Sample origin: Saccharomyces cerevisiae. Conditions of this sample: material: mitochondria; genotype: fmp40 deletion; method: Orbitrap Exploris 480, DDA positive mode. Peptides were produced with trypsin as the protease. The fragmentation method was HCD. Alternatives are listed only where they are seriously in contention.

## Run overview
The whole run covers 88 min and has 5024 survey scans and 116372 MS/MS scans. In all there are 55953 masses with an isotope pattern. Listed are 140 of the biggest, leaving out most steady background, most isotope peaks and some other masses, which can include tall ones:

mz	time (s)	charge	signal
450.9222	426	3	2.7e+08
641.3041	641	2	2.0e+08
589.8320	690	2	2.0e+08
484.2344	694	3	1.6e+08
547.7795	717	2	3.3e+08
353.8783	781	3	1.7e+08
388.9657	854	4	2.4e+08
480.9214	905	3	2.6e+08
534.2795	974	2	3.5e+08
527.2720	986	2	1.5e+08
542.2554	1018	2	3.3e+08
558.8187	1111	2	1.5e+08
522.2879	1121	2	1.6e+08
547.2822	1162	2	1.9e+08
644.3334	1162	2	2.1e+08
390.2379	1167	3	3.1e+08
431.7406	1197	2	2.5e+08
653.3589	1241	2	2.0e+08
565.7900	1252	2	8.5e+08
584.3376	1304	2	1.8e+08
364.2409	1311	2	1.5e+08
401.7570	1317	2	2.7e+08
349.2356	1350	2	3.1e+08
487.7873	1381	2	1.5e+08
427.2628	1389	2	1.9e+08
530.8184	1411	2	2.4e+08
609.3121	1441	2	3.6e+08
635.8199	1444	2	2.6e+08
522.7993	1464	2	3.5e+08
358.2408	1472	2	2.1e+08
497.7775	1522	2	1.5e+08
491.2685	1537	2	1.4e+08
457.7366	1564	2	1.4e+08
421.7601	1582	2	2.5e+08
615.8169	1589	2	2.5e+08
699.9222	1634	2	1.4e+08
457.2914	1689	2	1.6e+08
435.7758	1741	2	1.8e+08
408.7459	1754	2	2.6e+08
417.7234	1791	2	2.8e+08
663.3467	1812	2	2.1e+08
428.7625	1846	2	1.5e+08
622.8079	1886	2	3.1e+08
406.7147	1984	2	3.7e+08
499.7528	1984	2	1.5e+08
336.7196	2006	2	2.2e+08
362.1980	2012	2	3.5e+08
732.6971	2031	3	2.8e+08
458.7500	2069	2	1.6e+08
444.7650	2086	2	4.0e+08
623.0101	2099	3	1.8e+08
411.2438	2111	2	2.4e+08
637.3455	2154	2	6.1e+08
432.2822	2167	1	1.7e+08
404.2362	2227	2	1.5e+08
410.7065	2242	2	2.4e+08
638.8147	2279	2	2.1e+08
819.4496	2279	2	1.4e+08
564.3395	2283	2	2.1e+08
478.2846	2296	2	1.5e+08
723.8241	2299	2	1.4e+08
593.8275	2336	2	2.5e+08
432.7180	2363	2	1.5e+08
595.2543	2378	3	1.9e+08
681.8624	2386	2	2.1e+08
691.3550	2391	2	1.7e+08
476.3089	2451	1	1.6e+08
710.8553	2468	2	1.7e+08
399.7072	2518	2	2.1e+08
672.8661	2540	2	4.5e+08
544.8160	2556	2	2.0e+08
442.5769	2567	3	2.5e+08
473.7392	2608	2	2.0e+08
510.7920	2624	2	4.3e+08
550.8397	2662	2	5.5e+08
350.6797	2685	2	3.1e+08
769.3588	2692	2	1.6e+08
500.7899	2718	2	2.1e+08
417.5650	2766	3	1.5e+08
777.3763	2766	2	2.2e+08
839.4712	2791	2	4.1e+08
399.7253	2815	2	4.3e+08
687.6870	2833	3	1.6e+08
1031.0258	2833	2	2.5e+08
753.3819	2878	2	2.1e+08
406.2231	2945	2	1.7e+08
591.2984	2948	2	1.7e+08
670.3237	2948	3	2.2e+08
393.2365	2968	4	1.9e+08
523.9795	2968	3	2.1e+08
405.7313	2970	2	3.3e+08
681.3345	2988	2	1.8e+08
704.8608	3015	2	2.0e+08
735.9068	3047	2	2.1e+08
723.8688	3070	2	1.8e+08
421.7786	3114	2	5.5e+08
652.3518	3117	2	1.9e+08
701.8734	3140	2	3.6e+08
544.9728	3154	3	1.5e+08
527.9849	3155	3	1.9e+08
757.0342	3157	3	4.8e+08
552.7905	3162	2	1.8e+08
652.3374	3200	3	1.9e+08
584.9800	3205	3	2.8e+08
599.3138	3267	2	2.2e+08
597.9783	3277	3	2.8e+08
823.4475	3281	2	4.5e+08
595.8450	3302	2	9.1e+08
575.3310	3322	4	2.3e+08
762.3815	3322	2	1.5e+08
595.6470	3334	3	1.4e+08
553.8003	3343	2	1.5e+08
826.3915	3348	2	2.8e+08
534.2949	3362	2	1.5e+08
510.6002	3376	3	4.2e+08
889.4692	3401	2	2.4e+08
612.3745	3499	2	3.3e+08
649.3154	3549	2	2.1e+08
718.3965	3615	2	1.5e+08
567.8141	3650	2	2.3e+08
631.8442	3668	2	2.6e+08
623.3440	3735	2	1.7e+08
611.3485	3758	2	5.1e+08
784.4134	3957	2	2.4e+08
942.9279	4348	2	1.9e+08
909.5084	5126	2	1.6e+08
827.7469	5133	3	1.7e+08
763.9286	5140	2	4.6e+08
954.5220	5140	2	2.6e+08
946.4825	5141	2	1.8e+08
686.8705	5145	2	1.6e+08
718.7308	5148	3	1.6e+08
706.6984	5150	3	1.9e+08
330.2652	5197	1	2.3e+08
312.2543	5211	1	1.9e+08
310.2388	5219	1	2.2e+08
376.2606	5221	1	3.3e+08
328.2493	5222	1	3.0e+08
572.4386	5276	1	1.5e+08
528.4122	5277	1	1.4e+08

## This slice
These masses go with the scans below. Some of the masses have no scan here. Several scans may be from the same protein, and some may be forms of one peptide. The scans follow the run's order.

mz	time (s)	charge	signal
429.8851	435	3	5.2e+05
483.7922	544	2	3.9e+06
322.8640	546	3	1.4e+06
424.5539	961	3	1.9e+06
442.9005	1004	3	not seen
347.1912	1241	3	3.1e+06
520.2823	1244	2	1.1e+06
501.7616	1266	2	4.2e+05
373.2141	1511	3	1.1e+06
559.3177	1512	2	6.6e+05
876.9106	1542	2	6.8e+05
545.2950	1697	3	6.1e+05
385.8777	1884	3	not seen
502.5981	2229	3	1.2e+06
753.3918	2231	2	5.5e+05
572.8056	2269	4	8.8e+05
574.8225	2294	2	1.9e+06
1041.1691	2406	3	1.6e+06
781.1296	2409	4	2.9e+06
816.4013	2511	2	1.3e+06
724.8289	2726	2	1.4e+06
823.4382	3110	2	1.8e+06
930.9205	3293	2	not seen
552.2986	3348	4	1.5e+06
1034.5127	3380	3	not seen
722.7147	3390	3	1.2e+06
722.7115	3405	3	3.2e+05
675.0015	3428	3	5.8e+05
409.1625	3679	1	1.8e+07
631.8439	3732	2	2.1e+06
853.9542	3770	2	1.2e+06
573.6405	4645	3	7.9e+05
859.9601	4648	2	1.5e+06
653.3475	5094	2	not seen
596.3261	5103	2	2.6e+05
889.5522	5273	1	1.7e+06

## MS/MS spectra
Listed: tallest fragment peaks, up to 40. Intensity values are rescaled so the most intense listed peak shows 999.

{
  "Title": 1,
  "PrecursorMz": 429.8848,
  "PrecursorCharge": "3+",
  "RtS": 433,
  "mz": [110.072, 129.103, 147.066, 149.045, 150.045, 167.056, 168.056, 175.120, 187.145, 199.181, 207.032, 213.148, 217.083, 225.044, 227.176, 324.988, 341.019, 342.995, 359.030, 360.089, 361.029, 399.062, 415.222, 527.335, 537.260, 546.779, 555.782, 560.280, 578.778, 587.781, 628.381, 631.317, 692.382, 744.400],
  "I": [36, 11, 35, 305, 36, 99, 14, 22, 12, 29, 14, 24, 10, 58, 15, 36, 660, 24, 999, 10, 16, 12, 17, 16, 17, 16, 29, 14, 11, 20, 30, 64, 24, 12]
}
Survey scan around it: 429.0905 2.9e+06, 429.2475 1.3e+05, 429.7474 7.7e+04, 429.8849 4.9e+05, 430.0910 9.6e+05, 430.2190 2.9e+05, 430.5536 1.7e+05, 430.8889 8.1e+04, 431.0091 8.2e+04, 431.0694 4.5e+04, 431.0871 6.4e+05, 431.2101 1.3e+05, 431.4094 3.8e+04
Sequences that fit: {"ITDEHTM(+15.99)AVVR": "high, 90%"}
Protein: Protein ARG5,6, mitochondrial (ARG5,6, Q01217)
Ions assigned: immonium H (110.072); y1 (175.120); a2 (187.145); y7²⁺ (415.222); y5-CH4SO (527.335); y9²⁺ (537.260); y10-CH4SO²⁺ (555.782); y10-H2O²⁺ (578.778); y10²⁺ (587.781); y6-CH4SO (628.381); y6 (692.382)

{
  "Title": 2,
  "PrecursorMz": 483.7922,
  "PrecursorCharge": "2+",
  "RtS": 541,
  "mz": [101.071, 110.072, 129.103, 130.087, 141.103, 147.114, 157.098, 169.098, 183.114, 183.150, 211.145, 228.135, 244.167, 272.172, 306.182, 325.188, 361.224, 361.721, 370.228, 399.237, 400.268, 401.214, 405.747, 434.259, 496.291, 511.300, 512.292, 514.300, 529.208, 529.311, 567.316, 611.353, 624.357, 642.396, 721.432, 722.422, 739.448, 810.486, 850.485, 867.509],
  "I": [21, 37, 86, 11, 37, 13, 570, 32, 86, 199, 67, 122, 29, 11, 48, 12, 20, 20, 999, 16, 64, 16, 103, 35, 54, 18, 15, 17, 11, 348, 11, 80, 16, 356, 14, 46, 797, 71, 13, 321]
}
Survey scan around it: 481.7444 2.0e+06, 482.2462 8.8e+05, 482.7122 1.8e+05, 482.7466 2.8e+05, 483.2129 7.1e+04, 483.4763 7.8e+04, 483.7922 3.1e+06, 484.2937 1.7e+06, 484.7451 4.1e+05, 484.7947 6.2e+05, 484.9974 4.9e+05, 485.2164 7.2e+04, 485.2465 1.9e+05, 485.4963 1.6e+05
Sequences that fit: {"VGAPIERPK": "very high, 99%"}
Protein: Citrate synthase, mitochondrial (CIT1, P00890)
Ions assigned: a2 (129.103); y1-NH3 (130.087); int. AP-CO (141.103); y1 (147.114); b2 (157.098); int. AP (169.098); int. PI-CO (183.150); int. PI (211.145); b3 (228.135); y2 (244.167); b4 (325.188); y6-H2O²⁺ (361.224); y6²⁺ (370.228); int. IER (399.237); y3 (400.268); y7²⁺ (405.747); y8²⁺ (434.259); int. PIER (496.291); y4-H2O (511.300); y4 (529.311); b6 (567.316); y5 (642.396); y6-H2O (721.432); y6-NH3 (722.422); y6 (739.448); y7 (810.486); y8-NH3 (850.485); y8 (867.509)

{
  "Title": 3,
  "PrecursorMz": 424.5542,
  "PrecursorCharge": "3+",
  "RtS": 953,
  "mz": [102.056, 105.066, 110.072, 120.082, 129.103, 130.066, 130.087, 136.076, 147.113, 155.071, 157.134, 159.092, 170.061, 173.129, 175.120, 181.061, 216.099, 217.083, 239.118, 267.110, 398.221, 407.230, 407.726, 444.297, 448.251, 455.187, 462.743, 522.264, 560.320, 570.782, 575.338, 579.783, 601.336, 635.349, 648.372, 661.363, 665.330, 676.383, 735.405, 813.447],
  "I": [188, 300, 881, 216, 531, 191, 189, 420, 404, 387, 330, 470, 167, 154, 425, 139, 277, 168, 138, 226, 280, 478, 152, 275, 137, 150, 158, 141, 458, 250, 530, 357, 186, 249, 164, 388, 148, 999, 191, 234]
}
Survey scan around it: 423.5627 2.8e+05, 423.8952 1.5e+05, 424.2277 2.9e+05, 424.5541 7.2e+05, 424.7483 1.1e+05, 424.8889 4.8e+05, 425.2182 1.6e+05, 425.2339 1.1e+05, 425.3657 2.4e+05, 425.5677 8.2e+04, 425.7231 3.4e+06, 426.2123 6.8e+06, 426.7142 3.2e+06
Relative to scan 1, the neutral mass is about 15.99 Da lighter. The peaks in common include scan 1's y1. Moved by the same mass, divided by the ion's charge: scan 1's y6 to 676.383, y7²⁺ to 407.230, y10²⁺ to 579.783.
Sequences that fit: {"ITDEHTMAVVR": "very high, 99%"}
Protein: Protein ARG5,6, mitochondrial (ARG5,6, Q01217)
Ions assigned: immonium E (102.056); immonium H (110.072); y1 (175.120); int. TD (217.083); int. HT (239.118); int. EH (267.110); y7-H2O²⁺ (398.221); y7²⁺ (407.230); y4 (444.297); y8-H2O²⁺ (462.743); y10-H2O²⁺ (570.782); y5 (575.338); y10²⁺ (579.783); y6 (676.383); y7 (813.447)

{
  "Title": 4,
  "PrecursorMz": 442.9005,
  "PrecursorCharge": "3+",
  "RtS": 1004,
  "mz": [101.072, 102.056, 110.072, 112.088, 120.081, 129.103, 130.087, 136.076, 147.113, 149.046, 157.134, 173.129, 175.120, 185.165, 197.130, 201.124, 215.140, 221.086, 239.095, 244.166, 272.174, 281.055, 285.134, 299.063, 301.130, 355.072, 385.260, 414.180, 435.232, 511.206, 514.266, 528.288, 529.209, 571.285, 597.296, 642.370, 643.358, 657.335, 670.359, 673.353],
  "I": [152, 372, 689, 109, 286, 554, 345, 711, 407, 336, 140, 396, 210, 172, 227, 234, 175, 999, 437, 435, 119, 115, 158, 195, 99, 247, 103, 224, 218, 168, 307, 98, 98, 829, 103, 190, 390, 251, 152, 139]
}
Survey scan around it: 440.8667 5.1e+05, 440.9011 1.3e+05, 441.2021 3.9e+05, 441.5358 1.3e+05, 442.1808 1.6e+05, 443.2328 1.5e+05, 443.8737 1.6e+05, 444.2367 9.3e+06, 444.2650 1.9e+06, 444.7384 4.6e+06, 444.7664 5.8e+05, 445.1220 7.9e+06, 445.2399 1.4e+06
Sequences that fit: {"RIEDGVEFHPK": "very high, 99%"}
Protein: Oxysterol-binding protein homolog 6 (OSH6, Q02201)
Ions assigned: immonium E (102.056); immonium H (110.072); immonium R-NH3 (112.088); immonium F (120.081); y1-H2O (129.103); y1-NH3 (130.087); y1 (147.113); y2 (244.166); int. EFH (414.180); b4 (514.266); y4 (528.288); b5 (571.285); y5 (657.335); b6 (670.359)

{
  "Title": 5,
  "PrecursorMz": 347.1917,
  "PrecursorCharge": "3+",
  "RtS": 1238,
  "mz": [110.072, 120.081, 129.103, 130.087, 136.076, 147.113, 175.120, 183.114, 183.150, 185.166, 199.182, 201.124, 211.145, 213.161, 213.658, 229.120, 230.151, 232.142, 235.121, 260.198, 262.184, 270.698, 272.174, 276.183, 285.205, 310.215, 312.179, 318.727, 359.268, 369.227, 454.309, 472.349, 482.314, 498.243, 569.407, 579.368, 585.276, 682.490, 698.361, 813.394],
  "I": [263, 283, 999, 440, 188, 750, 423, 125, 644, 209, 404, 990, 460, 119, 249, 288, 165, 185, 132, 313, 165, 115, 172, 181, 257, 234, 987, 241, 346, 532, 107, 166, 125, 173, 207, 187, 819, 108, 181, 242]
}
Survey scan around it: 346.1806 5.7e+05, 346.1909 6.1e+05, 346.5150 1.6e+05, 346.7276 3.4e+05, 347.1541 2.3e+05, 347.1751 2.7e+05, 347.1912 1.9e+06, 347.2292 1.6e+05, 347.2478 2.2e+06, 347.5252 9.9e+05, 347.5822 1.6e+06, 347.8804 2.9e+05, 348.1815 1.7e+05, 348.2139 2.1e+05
Sequences that fit: {"IIDLSADHR": "very high, 99%"}
Protein: Protein ARG5,6, mitochondrial (ARG5,6, Q01217)
Ions assigned: immonium H (110.072); y1 (175.120); a2 (199.182); y2 (312.179); y4 (498.243); y5 (585.276); y6 (698.361); y7 (813.394)
Probable second peptide in the scan: KTKLPIVIK, 3+, precursor 347.25. Ions: y1 (147.113); b2 (230.151); y2 (260.198); y3 (359.268); y4 (472.349); y5 (569.407); y6 (682.490)

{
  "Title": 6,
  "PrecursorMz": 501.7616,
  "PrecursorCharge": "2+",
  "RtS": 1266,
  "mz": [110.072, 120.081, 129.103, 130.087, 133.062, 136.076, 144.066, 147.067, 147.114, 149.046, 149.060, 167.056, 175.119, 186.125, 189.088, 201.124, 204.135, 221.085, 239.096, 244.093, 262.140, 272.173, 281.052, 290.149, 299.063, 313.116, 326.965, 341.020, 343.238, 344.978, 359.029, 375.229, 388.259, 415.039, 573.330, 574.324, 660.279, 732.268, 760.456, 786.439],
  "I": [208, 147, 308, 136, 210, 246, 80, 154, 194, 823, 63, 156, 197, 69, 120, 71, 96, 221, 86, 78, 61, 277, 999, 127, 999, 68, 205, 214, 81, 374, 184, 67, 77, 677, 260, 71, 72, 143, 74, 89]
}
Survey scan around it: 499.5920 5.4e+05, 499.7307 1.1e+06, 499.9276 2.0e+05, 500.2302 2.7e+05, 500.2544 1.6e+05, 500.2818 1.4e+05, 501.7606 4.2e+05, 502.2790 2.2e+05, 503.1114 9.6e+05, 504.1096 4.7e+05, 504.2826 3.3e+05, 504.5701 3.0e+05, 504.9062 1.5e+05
Sequences that fit: {"DTNVPTLDK": "high, 90%"}
Protein: Protein ARG5,6, mitochondrial (ARG5,6, Q01217)
Ions assigned: y1-H2O (129.103); y1-NH3 (130.087); y1 (147.114); a2 (189.088); y2 (262.140); b3-H2O (313.116); y3 (375.229); y5 (573.330); y7 (786.439)

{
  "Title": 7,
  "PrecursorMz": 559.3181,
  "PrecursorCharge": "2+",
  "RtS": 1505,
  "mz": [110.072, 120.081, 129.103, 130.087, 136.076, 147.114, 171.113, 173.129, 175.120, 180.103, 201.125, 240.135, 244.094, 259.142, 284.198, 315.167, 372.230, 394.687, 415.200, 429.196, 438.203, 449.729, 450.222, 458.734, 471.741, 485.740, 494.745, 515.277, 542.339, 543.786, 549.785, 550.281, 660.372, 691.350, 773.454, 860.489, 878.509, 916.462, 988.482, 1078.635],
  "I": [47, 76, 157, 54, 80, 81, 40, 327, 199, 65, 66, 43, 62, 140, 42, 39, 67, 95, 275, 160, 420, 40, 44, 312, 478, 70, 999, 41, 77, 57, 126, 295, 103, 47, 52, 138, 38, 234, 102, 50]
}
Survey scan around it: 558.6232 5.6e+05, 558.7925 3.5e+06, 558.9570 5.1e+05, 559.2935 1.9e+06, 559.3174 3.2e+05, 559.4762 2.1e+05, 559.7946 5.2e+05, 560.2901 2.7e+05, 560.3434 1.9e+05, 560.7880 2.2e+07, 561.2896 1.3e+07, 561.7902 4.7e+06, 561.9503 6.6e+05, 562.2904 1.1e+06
Sequences that fit: {"GSLSIDEIRK": "high, 90%"}
Protein: Protein ARG5,6, mitochondrial (ARG5,6, Q01217)
Ions assigned: y1-H2O (129.103); y1-NH3 (130.087); y1 (147.114); b3-H2O (240.135); y5 (660.372); y6 (773.454); y7 (860.489)

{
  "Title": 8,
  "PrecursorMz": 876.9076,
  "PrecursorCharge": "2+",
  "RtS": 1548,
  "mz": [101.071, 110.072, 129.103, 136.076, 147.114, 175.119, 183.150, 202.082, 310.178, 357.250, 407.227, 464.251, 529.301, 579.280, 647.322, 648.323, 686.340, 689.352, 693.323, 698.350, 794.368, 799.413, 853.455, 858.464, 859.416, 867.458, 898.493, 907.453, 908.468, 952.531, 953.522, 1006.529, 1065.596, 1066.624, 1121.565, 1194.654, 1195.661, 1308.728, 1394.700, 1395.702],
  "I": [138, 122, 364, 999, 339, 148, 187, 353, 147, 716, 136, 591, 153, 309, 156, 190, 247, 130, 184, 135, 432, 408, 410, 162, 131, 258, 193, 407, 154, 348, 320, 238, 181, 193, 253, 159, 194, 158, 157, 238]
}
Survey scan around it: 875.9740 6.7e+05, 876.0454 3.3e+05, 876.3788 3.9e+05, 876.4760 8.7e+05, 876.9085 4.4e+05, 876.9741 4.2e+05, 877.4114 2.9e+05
Sequences that fit: {"SNSNTQDVLTNN(+0.98)GPYK": "very high, 99%"}
Protein: Mitochondrial division protein 1 (MDV1, P47025)
Ions assigned: immonium Q (101.071); y1-H2O (129.103); immonium Y (136.076); y1 (147.114); b2 (202.082); y2 (310.178); y3 (407.227); y4 (464.251); y5 (579.280); y6 (693.323); y7 (794.368); y8 (907.453); y9 (1006.529); y10 (1121.565)

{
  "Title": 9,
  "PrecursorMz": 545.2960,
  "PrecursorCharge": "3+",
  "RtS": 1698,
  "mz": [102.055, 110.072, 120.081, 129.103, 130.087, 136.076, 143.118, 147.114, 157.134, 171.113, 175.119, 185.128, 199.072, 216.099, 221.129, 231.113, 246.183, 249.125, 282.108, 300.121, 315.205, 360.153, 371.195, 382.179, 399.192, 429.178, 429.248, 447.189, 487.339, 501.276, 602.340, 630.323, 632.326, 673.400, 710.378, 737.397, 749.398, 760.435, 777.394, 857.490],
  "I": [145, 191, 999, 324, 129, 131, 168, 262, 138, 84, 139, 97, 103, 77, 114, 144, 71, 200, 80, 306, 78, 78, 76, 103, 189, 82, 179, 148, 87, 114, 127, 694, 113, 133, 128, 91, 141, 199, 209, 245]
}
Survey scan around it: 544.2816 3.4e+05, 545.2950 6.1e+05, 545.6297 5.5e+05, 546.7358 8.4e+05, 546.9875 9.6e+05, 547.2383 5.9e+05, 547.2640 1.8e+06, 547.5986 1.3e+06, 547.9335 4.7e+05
Sequences that fit: {"RSSIGEFPSADALRK": "very high, 99%"}
Protein: Protein ARG5,6, mitochondrial (ARG5,6, Q01217)
Ions assigned: immonium E (102.055); immonium F (120.081); y1-H2O (129.103); y1-NH3 (130.087); int. IG-CO (143.118); y1 (147.114); int. AL-CO (157.134); int. IG (171.113); int. AL (185.128); int. ADAL (371.195); y8²⁺ (429.248); y4 (487.339); b5 (501.276); b6 (630.323); y6 (673.400); a7 (749.398); y7 (760.435); b7 (777.394); y8 (857.490)

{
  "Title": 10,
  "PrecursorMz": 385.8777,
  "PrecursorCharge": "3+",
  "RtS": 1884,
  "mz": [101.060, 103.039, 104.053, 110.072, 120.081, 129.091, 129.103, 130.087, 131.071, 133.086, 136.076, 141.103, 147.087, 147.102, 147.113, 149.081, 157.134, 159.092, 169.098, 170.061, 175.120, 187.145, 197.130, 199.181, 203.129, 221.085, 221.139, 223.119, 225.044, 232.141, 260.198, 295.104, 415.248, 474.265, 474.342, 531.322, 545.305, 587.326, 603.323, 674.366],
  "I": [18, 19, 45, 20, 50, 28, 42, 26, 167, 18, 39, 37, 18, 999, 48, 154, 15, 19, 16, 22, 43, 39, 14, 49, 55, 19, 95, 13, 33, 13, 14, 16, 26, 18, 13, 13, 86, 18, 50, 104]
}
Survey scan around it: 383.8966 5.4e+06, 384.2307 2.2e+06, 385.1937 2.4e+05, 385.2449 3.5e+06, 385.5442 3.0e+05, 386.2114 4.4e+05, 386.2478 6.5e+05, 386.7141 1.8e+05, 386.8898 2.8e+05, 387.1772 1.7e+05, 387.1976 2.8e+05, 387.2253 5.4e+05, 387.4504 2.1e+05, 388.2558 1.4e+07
Sequences that fit: not identified

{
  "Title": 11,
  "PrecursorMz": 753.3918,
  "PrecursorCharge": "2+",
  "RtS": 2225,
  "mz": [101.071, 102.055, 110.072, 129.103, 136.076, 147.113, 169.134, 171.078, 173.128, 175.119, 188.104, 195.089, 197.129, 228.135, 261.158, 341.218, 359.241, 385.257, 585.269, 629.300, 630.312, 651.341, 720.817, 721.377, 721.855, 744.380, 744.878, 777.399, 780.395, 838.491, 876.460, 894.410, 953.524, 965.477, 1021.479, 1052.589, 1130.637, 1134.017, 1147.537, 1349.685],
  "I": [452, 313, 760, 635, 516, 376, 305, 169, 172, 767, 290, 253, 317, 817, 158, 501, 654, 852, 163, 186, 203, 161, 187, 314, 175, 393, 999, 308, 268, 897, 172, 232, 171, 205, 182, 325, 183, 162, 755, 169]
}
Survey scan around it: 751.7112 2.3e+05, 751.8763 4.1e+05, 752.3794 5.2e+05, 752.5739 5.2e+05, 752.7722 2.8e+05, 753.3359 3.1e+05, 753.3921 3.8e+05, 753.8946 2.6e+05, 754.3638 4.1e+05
Against scan 9, the neutral mass is about 128.10 Da lighter. Recurring here: scan 9's b6 and b7. Moved by the same mass: scan 9's y4 to 359.241 (y3 here).
Sequences that fit: {"RSSIGEFPSADALR": "high, 90%"}
Protein: Protein ARG5,6, mitochondrial (ARG5,6, Q01217)
Ions assigned: immonium E (102.055); y1 (175.119); y3 (359.241); b6 (630.312); prec-H2O²⁺ (744.380); prec-NH3²⁺ (744.878); b7 (777.399); y8 (876.460); b11 (1147.537); y13 (1349.685)

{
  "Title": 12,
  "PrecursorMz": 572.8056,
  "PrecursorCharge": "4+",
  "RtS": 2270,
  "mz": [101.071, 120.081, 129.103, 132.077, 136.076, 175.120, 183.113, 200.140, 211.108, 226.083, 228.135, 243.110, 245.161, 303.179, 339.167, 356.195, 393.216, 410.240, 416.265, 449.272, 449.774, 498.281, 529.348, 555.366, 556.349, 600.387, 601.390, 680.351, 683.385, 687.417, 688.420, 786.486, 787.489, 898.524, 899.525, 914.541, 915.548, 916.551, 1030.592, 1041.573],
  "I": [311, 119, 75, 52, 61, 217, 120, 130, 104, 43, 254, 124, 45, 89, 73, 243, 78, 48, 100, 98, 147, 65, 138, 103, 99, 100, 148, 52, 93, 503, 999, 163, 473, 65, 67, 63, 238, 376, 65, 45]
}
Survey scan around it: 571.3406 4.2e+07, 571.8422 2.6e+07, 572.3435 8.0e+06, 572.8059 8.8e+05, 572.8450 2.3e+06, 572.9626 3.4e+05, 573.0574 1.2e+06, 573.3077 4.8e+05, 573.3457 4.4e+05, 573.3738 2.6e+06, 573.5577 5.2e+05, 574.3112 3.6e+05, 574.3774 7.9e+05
Sequences that fit: {"ARPITSGVFTADYLDKDKYK": "low, 60%"}
Protein: Protein ARG5,6, mitochondrial (ARG5,6, Q01217), if the peptide is right
Ions assigned: immonium F (120.081); y1-H2O (129.103); immonium Y (136.076); y11²⁺ (680.351); b7 (683.385)

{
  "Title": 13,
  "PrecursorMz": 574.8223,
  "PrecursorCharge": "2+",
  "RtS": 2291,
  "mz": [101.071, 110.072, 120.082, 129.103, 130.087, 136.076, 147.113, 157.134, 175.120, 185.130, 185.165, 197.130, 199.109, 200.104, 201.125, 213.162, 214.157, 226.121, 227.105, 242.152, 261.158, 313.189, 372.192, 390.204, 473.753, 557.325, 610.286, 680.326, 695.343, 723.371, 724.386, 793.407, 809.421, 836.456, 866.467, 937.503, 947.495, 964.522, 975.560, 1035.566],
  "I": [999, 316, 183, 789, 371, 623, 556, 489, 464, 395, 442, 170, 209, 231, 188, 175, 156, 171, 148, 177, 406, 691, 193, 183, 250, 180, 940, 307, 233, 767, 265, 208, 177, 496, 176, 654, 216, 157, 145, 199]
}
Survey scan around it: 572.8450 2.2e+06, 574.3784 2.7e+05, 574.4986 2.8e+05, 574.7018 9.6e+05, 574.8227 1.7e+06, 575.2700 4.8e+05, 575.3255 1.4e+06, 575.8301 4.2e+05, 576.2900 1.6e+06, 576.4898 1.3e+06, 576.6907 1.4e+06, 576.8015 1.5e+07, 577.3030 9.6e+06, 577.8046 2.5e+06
Sequences that fit: {"LAQLLGYENK": "very high, 99%"}
Protein: Citrate synthase, mitochondrial (CIT1, P00890)
Ions assigned: immonium Q (101.071); y1-H2O (129.103); y1-NH3 (130.087); immonium Y (136.076); y1 (147.113); a2 (157.134); b2 (185.130); int. AQ (200.104); int. QL-CO (214.157); int. QL (242.152); y2 (261.158); b3 (313.189); y3-H2O (372.192); y3 (390.204); y8-H2O²⁺ (473.753); y5 (610.286); y6 (723.371); y7 (836.456); y8-NH3 (947.495); y8 (964.522)

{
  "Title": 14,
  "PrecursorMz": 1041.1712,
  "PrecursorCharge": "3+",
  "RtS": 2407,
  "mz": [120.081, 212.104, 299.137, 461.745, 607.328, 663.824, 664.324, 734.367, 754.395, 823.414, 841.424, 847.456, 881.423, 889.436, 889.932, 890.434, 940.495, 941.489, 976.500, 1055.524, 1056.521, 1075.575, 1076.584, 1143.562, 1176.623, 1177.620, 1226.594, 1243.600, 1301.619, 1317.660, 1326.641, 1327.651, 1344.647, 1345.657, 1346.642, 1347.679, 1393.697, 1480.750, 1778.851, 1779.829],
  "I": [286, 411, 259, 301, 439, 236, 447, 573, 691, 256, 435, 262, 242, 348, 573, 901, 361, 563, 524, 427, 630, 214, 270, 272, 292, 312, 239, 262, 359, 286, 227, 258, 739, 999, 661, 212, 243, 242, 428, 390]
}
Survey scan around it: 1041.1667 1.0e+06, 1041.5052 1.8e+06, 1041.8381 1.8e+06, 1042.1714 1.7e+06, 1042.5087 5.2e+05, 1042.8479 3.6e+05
Sequences that fit: {"RYSSLFSVDSTTPNSSSETVELSEENKK": "high, 90%"}
Protein: Large ribosomal subunit protein bL31m (MRPL36, P36531)
Ions assigned: immonium F (120.081); int. PN (212.104); int. PNS (299.137); b8-H2O²⁺ (461.745); b5 (607.328); b12-H2O²⁺ (663.824); b12-NH3²⁺ (664.324); y6 (734.367); b6 (754.395); b7-H2O (823.414); b7 (841.424); y7 (847.456); y16²⁺ (889.436); y16²⁺ 13C (889.932); y16²⁺ 13C2 (890.434); b8 (940.495); y8 (976.500); b9 (1055.524); y9 (1075.575); y9 13C (1076.584); y10 (1176.623); y10 13C (1177.620); b11-NH3 (1226.594); b11 (1243.600); b12-H2O (1326.641); b12-H2O 13C (1327.651); b12 (1344.647); b12 13C (1345.657)

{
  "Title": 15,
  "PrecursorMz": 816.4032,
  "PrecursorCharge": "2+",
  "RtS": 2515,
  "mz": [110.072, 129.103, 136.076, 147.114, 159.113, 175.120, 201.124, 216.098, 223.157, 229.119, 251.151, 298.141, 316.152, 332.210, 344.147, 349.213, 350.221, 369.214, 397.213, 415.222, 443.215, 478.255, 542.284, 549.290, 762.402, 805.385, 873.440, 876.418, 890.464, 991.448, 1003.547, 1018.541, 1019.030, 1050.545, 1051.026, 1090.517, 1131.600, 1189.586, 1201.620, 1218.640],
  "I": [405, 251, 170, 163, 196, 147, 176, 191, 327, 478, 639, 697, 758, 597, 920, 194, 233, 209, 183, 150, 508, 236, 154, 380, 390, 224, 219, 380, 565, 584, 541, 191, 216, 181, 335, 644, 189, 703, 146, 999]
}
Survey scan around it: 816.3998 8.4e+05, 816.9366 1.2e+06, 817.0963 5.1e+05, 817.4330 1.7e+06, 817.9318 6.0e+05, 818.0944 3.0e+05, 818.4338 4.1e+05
Sequences that fit: {"DDLVVVDANSGGSLDR": "high, 90%"}
Protein: Large ribosomal subunit protein bL31m (MRPL36, P36531)
Ions assigned: y1 (175.120); a3 (316.152); b3 (344.147); a4 (415.222); b4 (443.215); b5 (542.284); y8 (805.385); y9 (876.418); y10 (991.448); y11 (1090.517); y12 (1189.586)

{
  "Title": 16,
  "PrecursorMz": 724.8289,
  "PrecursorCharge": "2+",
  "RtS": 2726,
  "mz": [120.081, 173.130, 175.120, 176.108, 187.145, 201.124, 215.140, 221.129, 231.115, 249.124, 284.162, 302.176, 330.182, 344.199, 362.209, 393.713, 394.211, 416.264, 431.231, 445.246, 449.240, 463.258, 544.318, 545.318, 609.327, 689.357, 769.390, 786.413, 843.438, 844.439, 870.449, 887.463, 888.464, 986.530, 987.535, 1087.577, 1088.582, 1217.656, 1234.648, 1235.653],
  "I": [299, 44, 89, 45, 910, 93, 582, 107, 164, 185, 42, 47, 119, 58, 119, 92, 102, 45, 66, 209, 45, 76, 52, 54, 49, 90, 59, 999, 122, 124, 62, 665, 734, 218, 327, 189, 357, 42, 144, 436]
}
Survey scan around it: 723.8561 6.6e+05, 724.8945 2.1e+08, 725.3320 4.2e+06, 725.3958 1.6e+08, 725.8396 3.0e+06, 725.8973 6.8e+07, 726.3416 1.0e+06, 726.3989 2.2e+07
Sequences that fit: {"VMGNDENENASIR": "low, 50%"}
Protein: Chromosome segregation in meiosis protein 2 (CSM2, P40465), if the peptide is right
Ions assigned: y1 (175.120); b2 (231.115); y6 (689.357)

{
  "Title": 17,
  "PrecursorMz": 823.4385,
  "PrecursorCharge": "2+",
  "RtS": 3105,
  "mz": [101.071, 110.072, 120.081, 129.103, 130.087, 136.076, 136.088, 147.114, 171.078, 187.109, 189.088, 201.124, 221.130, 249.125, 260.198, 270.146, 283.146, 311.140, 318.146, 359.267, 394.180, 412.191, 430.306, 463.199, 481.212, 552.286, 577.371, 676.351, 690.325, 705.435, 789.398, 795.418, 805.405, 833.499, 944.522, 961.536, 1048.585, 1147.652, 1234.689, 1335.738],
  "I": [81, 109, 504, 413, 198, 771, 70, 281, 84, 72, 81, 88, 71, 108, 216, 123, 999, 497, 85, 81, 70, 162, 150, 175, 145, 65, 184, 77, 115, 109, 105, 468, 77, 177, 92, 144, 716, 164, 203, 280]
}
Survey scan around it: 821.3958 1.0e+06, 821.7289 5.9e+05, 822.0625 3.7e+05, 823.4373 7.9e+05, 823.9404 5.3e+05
Sequences that fit: {"YFTSVSQQQFAVIK": "very high, 99%"}
Protein: Protein ARG5,6, mitochondrial (ARG5,6, Q01217)
Ions assigned: immonium Q (101.071); immonium F (120.081); y1-H2O (129.103); y1-NH3 (130.087); immonium Y (136.076); y1 (147.114); int. TS-H2O (171.078); int. SV (187.109); int. TS (189.088); int. FT-CO (221.130); int. FT (249.125); y2 (260.198); a2 (283.146); b2 (311.140); y3 (359.267); b3-H2O (394.180); b3 (412.191); y4 (430.306); b4-H2O (481.212); y5 (577.371); y6 (705.435); y7 (833.499); y8-NH3 (944.522); y9 (1048.585); y10 (1147.652); y11 (1234.689); y12 (1335.738)

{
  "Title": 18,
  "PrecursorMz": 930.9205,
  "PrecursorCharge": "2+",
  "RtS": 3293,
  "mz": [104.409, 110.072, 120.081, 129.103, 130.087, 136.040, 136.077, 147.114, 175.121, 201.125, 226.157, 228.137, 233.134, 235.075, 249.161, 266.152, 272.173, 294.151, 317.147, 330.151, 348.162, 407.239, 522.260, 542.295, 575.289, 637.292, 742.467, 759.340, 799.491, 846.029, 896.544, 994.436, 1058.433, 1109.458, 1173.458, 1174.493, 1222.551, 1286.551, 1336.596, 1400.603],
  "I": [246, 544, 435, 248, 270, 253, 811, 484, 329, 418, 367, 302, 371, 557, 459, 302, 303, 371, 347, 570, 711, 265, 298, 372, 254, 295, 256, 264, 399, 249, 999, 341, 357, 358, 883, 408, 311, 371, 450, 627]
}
Sequences that fit: {"ISM(+15.99)INLDEEYDDLM(+15.99)K": "very high, 99%"}
Protein: Protein ARG5,6, mitochondrial (ARG5,6, Q01217)
Ions assigned: y1-H2O (129.103); y1-NH3 (130.087); immonium Y (136.077); y1 (147.114); b2 (201.125); int. IN (228.137); int. SM(+15.99) (235.075); y2 (294.151); b3-H2O (330.151); b3 (348.162); y3 (407.239); y4 (522.260); b5 (575.289); y5 (637.292); y8 (1058.433); y9 (1173.458); y10-CH4SO (1222.551); y10 (1286.551); y11-CH4SO (1336.596); y11 (1400.603)

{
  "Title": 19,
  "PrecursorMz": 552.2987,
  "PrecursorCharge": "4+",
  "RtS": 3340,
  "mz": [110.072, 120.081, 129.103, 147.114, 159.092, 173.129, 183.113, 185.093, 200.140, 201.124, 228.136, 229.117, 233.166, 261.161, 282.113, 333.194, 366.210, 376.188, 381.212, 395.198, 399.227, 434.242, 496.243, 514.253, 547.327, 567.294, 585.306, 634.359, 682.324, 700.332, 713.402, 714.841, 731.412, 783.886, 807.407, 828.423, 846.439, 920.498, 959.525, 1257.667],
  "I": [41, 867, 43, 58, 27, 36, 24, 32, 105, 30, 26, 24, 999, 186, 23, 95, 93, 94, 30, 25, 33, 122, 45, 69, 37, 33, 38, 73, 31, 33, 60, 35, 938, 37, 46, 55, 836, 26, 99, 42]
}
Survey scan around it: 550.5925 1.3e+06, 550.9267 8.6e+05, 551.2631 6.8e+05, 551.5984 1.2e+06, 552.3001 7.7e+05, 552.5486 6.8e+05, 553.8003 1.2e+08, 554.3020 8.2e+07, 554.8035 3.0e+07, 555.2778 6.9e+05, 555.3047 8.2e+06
Sequences that fit: unassigned

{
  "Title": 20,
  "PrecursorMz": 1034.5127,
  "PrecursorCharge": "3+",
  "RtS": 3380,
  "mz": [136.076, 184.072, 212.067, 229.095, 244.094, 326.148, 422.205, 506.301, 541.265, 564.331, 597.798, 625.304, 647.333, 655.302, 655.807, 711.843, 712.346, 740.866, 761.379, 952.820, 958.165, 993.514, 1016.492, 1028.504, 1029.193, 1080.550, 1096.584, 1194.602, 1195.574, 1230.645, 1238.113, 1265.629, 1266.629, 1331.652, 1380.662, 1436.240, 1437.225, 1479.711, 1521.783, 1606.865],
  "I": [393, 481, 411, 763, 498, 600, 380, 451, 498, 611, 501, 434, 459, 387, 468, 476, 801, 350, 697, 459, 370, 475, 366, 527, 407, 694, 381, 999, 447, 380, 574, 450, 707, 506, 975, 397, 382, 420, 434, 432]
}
Sequences that fit: {"NNPLWNPSRDDLVVVDAN(+0.98)SGGSLDRFNK isolated at M+1": "moderate, 70%", "NNPLWNPSRDDLVVVDANSGGSLDRFNK isolated at M+2": "very low, 20%"}
The extra dalton could be deamidation or an isotope peak.
Protein: Large ribosomal subunit protein bL31m (MRPL36, P36531)
Ions assigned (top candidate): b2-NH3 (212.067); b2 (229.095); b3 (326.148); b4-NH3 (422.205); y4 (564.331); b11²⁺ (655.302); b11²⁺ 13C (655.807); b12²⁺ (711.843); b12²⁺ 13C (712.346); y14²⁺ (740.866); b13²⁺ (761.379); y9 (993.514); prec-NH3³⁺ (1028.504); y10 (1080.550); y11 (1195.574); y24²⁺ (1331.652)

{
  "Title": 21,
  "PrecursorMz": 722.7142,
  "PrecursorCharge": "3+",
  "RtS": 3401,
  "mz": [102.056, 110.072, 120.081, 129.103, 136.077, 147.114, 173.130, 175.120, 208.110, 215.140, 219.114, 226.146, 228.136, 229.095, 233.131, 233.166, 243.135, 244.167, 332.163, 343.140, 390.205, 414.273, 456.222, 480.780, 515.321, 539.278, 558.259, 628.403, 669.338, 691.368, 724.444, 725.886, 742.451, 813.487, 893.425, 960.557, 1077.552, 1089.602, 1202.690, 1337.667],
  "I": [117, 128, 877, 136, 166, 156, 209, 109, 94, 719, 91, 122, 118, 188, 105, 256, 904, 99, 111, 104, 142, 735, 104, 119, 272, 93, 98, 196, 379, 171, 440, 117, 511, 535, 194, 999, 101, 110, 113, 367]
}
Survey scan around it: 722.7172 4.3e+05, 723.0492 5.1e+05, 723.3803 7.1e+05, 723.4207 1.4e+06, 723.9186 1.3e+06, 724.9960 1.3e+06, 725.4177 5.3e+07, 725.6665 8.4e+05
Sequences that fit: {"FLNNNLIPYALSDHIHER": "high, 90%"}
Protein: Protein ARG5,6, mitochondrial (ARG5,6, Q01217)
Ions assigned: immonium E (102.056); immonium H (110.072); immonium F (120.081); immonium Y (136.077); y1 (175.120); a2 (233.166); int. PYA (332.163); int. NNN (343.140); int. LNNN (456.222); y9²⁺ (539.278); y11²⁺ (669.338); y5 (691.368); y12²⁺ (725.886); y7 (893.425); y9 (1077.552); y11 (1337.667)

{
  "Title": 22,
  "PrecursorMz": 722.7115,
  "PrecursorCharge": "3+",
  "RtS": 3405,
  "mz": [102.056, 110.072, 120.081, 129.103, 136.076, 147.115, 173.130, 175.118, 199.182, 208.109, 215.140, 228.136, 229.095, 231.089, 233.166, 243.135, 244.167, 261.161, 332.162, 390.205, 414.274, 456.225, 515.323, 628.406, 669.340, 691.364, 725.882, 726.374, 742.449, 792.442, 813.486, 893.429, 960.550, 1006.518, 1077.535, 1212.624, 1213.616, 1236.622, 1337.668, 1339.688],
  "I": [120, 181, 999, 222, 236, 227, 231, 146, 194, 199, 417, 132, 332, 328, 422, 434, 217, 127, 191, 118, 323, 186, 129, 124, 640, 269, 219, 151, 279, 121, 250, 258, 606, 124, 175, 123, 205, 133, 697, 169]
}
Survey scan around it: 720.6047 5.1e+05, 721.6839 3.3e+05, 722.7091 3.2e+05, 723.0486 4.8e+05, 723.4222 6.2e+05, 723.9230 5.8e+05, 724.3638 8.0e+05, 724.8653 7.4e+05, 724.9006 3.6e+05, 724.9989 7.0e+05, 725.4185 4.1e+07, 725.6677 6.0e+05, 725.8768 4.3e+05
The same precursor as scan 21 and at about the same time. The peaks in common include scan 21's y1, y5, y7, y9, y11, y11²⁺ and y12²⁺.
Sequences that fit: {"FLNNNLIPYALSDHIHER": "high, 90%"}
Protein: Protein ARG5,6, mitochondrial (ARG5,6, Q01217)
Ions assigned: immonium E (102.056); immonium H (110.072); immonium F (120.081); immonium Y (136.076); y1 (175.118); int. LN (228.136); int. NN (229.095); a2 (233.166); b2 (261.161); int. PYA (332.162); int. LNNN (456.225); y11²⁺ (669.340); y5 (691.364); y12²⁺ (725.882); y7 (893.429); y8 (1006.518); y9 (1077.535); y11 (1337.668)

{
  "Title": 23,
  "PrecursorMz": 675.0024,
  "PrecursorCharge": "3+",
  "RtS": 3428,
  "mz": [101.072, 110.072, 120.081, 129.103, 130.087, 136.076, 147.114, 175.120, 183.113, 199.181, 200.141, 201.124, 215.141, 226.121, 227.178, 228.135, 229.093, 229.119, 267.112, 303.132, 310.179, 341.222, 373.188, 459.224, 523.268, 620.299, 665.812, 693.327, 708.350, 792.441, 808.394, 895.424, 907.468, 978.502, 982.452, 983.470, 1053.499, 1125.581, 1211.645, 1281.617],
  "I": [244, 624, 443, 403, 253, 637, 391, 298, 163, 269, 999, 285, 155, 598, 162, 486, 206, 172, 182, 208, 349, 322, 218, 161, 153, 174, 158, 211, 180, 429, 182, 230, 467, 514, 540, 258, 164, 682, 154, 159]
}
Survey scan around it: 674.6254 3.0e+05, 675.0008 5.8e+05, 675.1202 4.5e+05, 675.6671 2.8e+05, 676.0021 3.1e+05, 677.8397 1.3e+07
Sequences that fit: {"NLLSNTVNNASSTSYFYK": "very high, 99%"}
Protein: Mitochondrial division protein 1 (MDV1, P47025)
Ions assigned: immonium F (120.081); y1-H2O (129.103); y1-NH3 (130.087); immonium Y (136.076); y1 (147.114); int. LS-H2O (183.113); int. LL-CO (199.181); a2 (200.141); int. LS (201.124); int. LL (227.178); b2 (228.135); int. NN (229.093); int. SNT (303.132); y2 (310.179); b3 (341.222); y6 (808.394); y7 (895.424); y8 (982.452); y9 (1053.499)

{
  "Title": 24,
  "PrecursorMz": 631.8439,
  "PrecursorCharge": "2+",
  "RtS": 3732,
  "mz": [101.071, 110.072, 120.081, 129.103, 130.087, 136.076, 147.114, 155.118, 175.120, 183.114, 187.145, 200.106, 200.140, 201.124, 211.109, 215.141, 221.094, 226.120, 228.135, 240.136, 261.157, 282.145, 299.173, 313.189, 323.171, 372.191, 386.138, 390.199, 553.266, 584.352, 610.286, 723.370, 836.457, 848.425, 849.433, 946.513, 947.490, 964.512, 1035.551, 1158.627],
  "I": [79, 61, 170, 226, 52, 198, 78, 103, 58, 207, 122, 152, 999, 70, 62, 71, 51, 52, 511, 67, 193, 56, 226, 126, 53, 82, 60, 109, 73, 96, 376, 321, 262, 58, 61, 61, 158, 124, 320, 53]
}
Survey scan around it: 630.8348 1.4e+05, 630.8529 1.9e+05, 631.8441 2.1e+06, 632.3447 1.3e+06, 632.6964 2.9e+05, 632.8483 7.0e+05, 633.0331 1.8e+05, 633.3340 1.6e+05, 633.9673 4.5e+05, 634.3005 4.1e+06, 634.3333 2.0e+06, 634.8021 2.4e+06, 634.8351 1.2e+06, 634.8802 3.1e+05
Relative to scan 13, the neutral mass is about 114.04 Da heavier. The peaks in common include scan 13's y1, y2, y3, y5, y6, y7 and y8. Moved by the same mass: that scan's b2 to 299.173 (b3 here).
Sequences that fit: {"NLAQLLGYENK": "very high, 99%"}
Protein: Citrate synthase, mitochondrial (CIT1, P00890)
Ions assigned: immonium Q (101.071); y1-H2O (129.103); y1-NH3 (130.087); immonium Y (136.076); y1 (147.114); int. AQ (200.106); a2 (200.140); b2-NH3 (211.109); int. GY (221.094); b2 (228.135); y2 (261.157); b3-NH3 (282.145); b3 (299.173); int. LAQ (313.189); y3-H2O (372.191); y3 (390.199); y4 (553.266); y5 (610.286); y6 (723.370); y7 (836.457); y8-NH3 (947.490); y8 (964.512); y9 (1035.551)

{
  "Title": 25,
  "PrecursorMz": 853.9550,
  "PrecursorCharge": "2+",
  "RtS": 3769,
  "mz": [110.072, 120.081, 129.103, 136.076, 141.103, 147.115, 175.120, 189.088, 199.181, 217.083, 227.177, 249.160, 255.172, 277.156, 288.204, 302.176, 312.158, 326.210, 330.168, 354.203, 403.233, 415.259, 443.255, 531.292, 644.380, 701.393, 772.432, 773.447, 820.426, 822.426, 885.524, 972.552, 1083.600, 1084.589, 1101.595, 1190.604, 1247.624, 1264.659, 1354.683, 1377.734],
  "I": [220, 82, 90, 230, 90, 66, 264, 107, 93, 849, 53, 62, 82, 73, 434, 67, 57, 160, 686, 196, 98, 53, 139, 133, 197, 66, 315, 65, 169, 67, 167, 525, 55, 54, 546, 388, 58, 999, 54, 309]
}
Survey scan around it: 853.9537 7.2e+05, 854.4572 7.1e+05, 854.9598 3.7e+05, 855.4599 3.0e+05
Sequences that fit: {"SEIIYESLQIQDIR": "very high, 99%"}
Protein: Protein ARG5,6, mitochondrial (ARG5,6, Q01217)
Ions assigned: immonium Y (136.076); y1 (175.120); a2 (189.088); int. II-CO (199.181); b2 (217.083); int. II (227.177); int. IY-CO (249.160); int. IY (277.156); y2 (288.204); a3 (302.176); b3-H2O (312.158); b3 (330.168); y3 (403.233); a4 (415.259); b4 (443.255); y4 (531.292); y5 (644.380); y6 (772.432); y7 (885.524); y8 (972.552); y9 (1101.595); y10-NH3 (1247.624); y10 (1264.659); y11 (1377.734)

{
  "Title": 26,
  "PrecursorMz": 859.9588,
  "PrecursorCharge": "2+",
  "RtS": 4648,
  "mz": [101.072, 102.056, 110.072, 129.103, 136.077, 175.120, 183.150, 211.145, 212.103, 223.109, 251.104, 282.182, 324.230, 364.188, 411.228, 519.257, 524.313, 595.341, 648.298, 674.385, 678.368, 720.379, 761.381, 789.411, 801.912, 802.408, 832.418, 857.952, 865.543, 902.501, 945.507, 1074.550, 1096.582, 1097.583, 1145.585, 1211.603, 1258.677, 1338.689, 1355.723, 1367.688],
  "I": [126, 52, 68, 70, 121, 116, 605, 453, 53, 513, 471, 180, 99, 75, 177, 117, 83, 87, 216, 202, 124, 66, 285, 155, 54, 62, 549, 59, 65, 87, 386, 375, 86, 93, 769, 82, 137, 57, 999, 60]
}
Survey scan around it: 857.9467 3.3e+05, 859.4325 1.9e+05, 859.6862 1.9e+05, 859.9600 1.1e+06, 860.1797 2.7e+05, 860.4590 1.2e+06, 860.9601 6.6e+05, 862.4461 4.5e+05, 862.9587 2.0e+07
Sequences that fit: {"SYLPIAELAIENTER": "very high, 99%"}
Protein: Mitochondrial division protein 1 (MDV1, P47025)
Ions assigned: immonium E (102.056); immonium Y (136.077); y1 (175.120); int. LP-CO (183.150); int. LP (211.145); a2 (223.109); b2 (251.104); int. PIA (282.182); int. LPI (324.230); b3 (364.188); int. PIAE (411.228); y4 (519.257); int. PIAEL (524.313); y5 (648.298); y12²⁺ (678.368); y6 (761.381); y7 (832.418); y8 (945.507); y9 (1074.550); y10 (1145.585); y11 (1258.677); y12-NH3 (1338.689); y12 (1355.723)

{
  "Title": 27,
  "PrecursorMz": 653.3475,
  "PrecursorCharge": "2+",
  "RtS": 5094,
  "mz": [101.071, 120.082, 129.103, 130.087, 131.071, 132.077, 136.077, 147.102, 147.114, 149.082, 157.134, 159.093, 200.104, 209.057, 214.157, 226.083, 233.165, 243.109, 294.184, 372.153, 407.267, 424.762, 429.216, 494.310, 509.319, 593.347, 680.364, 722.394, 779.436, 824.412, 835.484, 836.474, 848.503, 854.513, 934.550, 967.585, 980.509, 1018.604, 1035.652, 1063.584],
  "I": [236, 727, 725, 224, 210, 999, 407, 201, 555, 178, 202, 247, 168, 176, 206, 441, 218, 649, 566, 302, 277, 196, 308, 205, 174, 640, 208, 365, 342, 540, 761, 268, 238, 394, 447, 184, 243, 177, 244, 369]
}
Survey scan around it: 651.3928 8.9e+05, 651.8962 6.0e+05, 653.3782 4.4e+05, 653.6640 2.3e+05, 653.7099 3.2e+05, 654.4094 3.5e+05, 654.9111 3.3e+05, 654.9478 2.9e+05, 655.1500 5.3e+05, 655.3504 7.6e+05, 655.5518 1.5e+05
Sequences that fit: {"NQEVLEWLFK": "very high, 99%"}
Protein: Citrate synthase, mitochondrial (CIT1, P00890)
Ions assigned: immonium Q (101.071); immonium F (120.082); y1-H2O (129.103); y1-NH3 (130.087); y1 (147.114); immonium W (159.093); b2-NH3 (226.083); b2 (243.109); y2 (294.184); b3 (372.153); y3 (407.267); int. LEW (429.216); y4 (593.347); y5 (722.394); y6 (835.484); y7 (934.550); y8 (1063.584)

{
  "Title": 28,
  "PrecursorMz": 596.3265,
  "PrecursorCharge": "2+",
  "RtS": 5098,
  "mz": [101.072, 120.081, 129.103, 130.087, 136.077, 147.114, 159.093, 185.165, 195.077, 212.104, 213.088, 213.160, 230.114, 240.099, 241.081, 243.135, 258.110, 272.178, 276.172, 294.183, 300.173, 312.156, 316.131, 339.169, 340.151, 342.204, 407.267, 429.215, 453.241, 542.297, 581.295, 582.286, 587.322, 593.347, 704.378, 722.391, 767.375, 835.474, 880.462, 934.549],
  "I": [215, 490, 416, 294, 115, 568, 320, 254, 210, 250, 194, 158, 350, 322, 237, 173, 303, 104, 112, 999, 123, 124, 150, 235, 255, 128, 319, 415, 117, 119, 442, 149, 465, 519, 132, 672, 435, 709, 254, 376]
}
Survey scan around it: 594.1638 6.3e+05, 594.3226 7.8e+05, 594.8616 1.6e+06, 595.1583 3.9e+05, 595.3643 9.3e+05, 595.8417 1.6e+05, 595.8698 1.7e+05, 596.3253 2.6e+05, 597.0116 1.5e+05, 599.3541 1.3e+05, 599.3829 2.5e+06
Relative to scan 27, this peptide measures about 114.04 Da lighter. Recurring here: that scan's y1, y2, y3, y4, y5, y6 and y7. Moved by the same mass: that scan's b3 to 258.110 (b2 here).
Sequences that fit: {"QEVLEWLFK": "very high, 99%"}
Protein: Citrate synthase, mitochondrial (CIT1, P00890)
Ions assigned: a1 (101.072); immonium F (120.081); y1-H2O (129.103); y1-NH3 (130.087); y1 (147.114); immonium W (159.093); int. VL-CO (185.165); int. VL (213.160); a2 (230.114); b2-H2O (240.099); b2-NH3 (241.081); int. LE (243.135); b2 (258.110); int. WL-CO (272.178); y2-H2O (276.172); y2 (294.183); int. WL (300.173); int. EW (316.131); b3-H2O (339.169); b3-NH3 (340.151); int. EVL (342.204); y3 (407.267); int. LEW (429.215); b4-NH3 (453.241); int. LEWL (542.297); b5-H2O (581.295); prec-H2O²⁺ (587.322); y4 (593.347); y5-H2O (704.378); y5 (722.391); b6-H2O (767.375); y6 (835.474); b7-H2O (880.462); y7 (934.549)

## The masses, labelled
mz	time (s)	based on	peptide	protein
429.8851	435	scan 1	ITDEHTM(+15.99)AVVR	ARG5,6
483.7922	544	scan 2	VGAPIERPK	CIT1
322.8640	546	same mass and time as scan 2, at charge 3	VGAPIERPK	CIT1
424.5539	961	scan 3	ITDEHTMAVVR	ARG5,6
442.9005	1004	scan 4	RIEDGVEFHPK	OSH6
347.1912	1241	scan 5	IIDLSADHR	ARG5,6
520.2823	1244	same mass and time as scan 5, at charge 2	IIDLSADHR	ARG5,6
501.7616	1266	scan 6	DTNVPTLDK	ARG5,6
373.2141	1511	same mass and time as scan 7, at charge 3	GSLSIDEIRK	ARG5,6
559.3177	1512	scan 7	GSLSIDEIRK	ARG5,6
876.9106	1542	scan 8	SNSNTQDVLTNN(+0.98)GPYK	MDV1
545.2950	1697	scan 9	RSSIGEFPSADALRK	ARG5,6
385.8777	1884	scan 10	unknown	-
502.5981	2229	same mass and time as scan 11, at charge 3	RSSIGEFPSADALR	ARG5,6
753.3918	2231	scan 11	RSSIGEFPSADALR	ARG5,6
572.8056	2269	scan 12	ARPITSGVFTADYLDKDKYK (uncertain)	ARG5,6, if the peptide is right
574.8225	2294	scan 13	LAQLLGYENK	CIT1
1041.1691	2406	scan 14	RYSSLFSVDSTTPNSSSETVELSEENKK	MRPL36
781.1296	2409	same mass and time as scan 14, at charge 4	RYSSLFSVDSTTPNSSSETVELSEENKK	MRPL36
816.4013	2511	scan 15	DDLVVVDANSGGSLDR	MRPL36
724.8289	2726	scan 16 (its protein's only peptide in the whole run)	VMGNDENENASIR (uncertain)	CSM2, if the peptide is right (rests on one peptide)
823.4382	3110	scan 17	YFTSVSQQQFAVIK	ARG5,6
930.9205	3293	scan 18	ISM(+15.99)INLDEEYDDLM(+15.99)K	ARG5,6
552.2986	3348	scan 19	unknown	-
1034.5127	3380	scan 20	NNPLWNPSRDDLVVVDAN(+0.98)SGGSLDRFNK isolated at M+1 (uncertain)	MRPL36
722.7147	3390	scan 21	FLNNNLIPYALSDHIHER	ARG5,6
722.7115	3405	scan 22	FLNNNLIPYALSDHIHER	ARG5,6
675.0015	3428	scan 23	NLLSNTVNNASSTSYFYK	MDV1
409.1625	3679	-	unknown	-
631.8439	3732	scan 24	NLAQLLGYENK	CIT1
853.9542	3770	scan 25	SEIIYESLQIQDIR	ARG5,6
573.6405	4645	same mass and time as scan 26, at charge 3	SYLPIAELAIENTER	MDV1
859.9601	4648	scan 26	SYLPIAELAIENTER	MDV1
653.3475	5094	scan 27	NQEVLEWLFK	CIT1
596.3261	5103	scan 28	QEVLEWLFK	CIT1
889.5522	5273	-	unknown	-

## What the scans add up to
- Scans 1, 3, 5, 6, 7, 9, 11, 17, 18, 21, 22 and 25: 10 peptides of Protein ARG5,6, mitochondrial (ARG5,6, Q01217). These scans cover residues 90-103, 159-169, 284-298, 357-371, 415-423, 587-600, 636-644, 718-735 and 769-778 of its 863 residues. Scan 12 may belong here too.
- Scans 2, 13, 24, 27 and 28: 5 peptides of Citrate synthase, mitochondrial (CIT1, P00890). These scans cover residues 250-260, 316-325 and 453-461 of its 479 residues.
- Scans 8, 23 and 26: 3 peptides of Mitochondrial division protein 1 (MDV1, P47025). These scans cover residues 27-60 and 154-168 of its 714 residues.
- Scans 14, 15 and 20: 3 peptides of Large ribosomal subunit protein bL31m (MRPL36, P36531). These scans cover residues 76-131 of its 177 residues.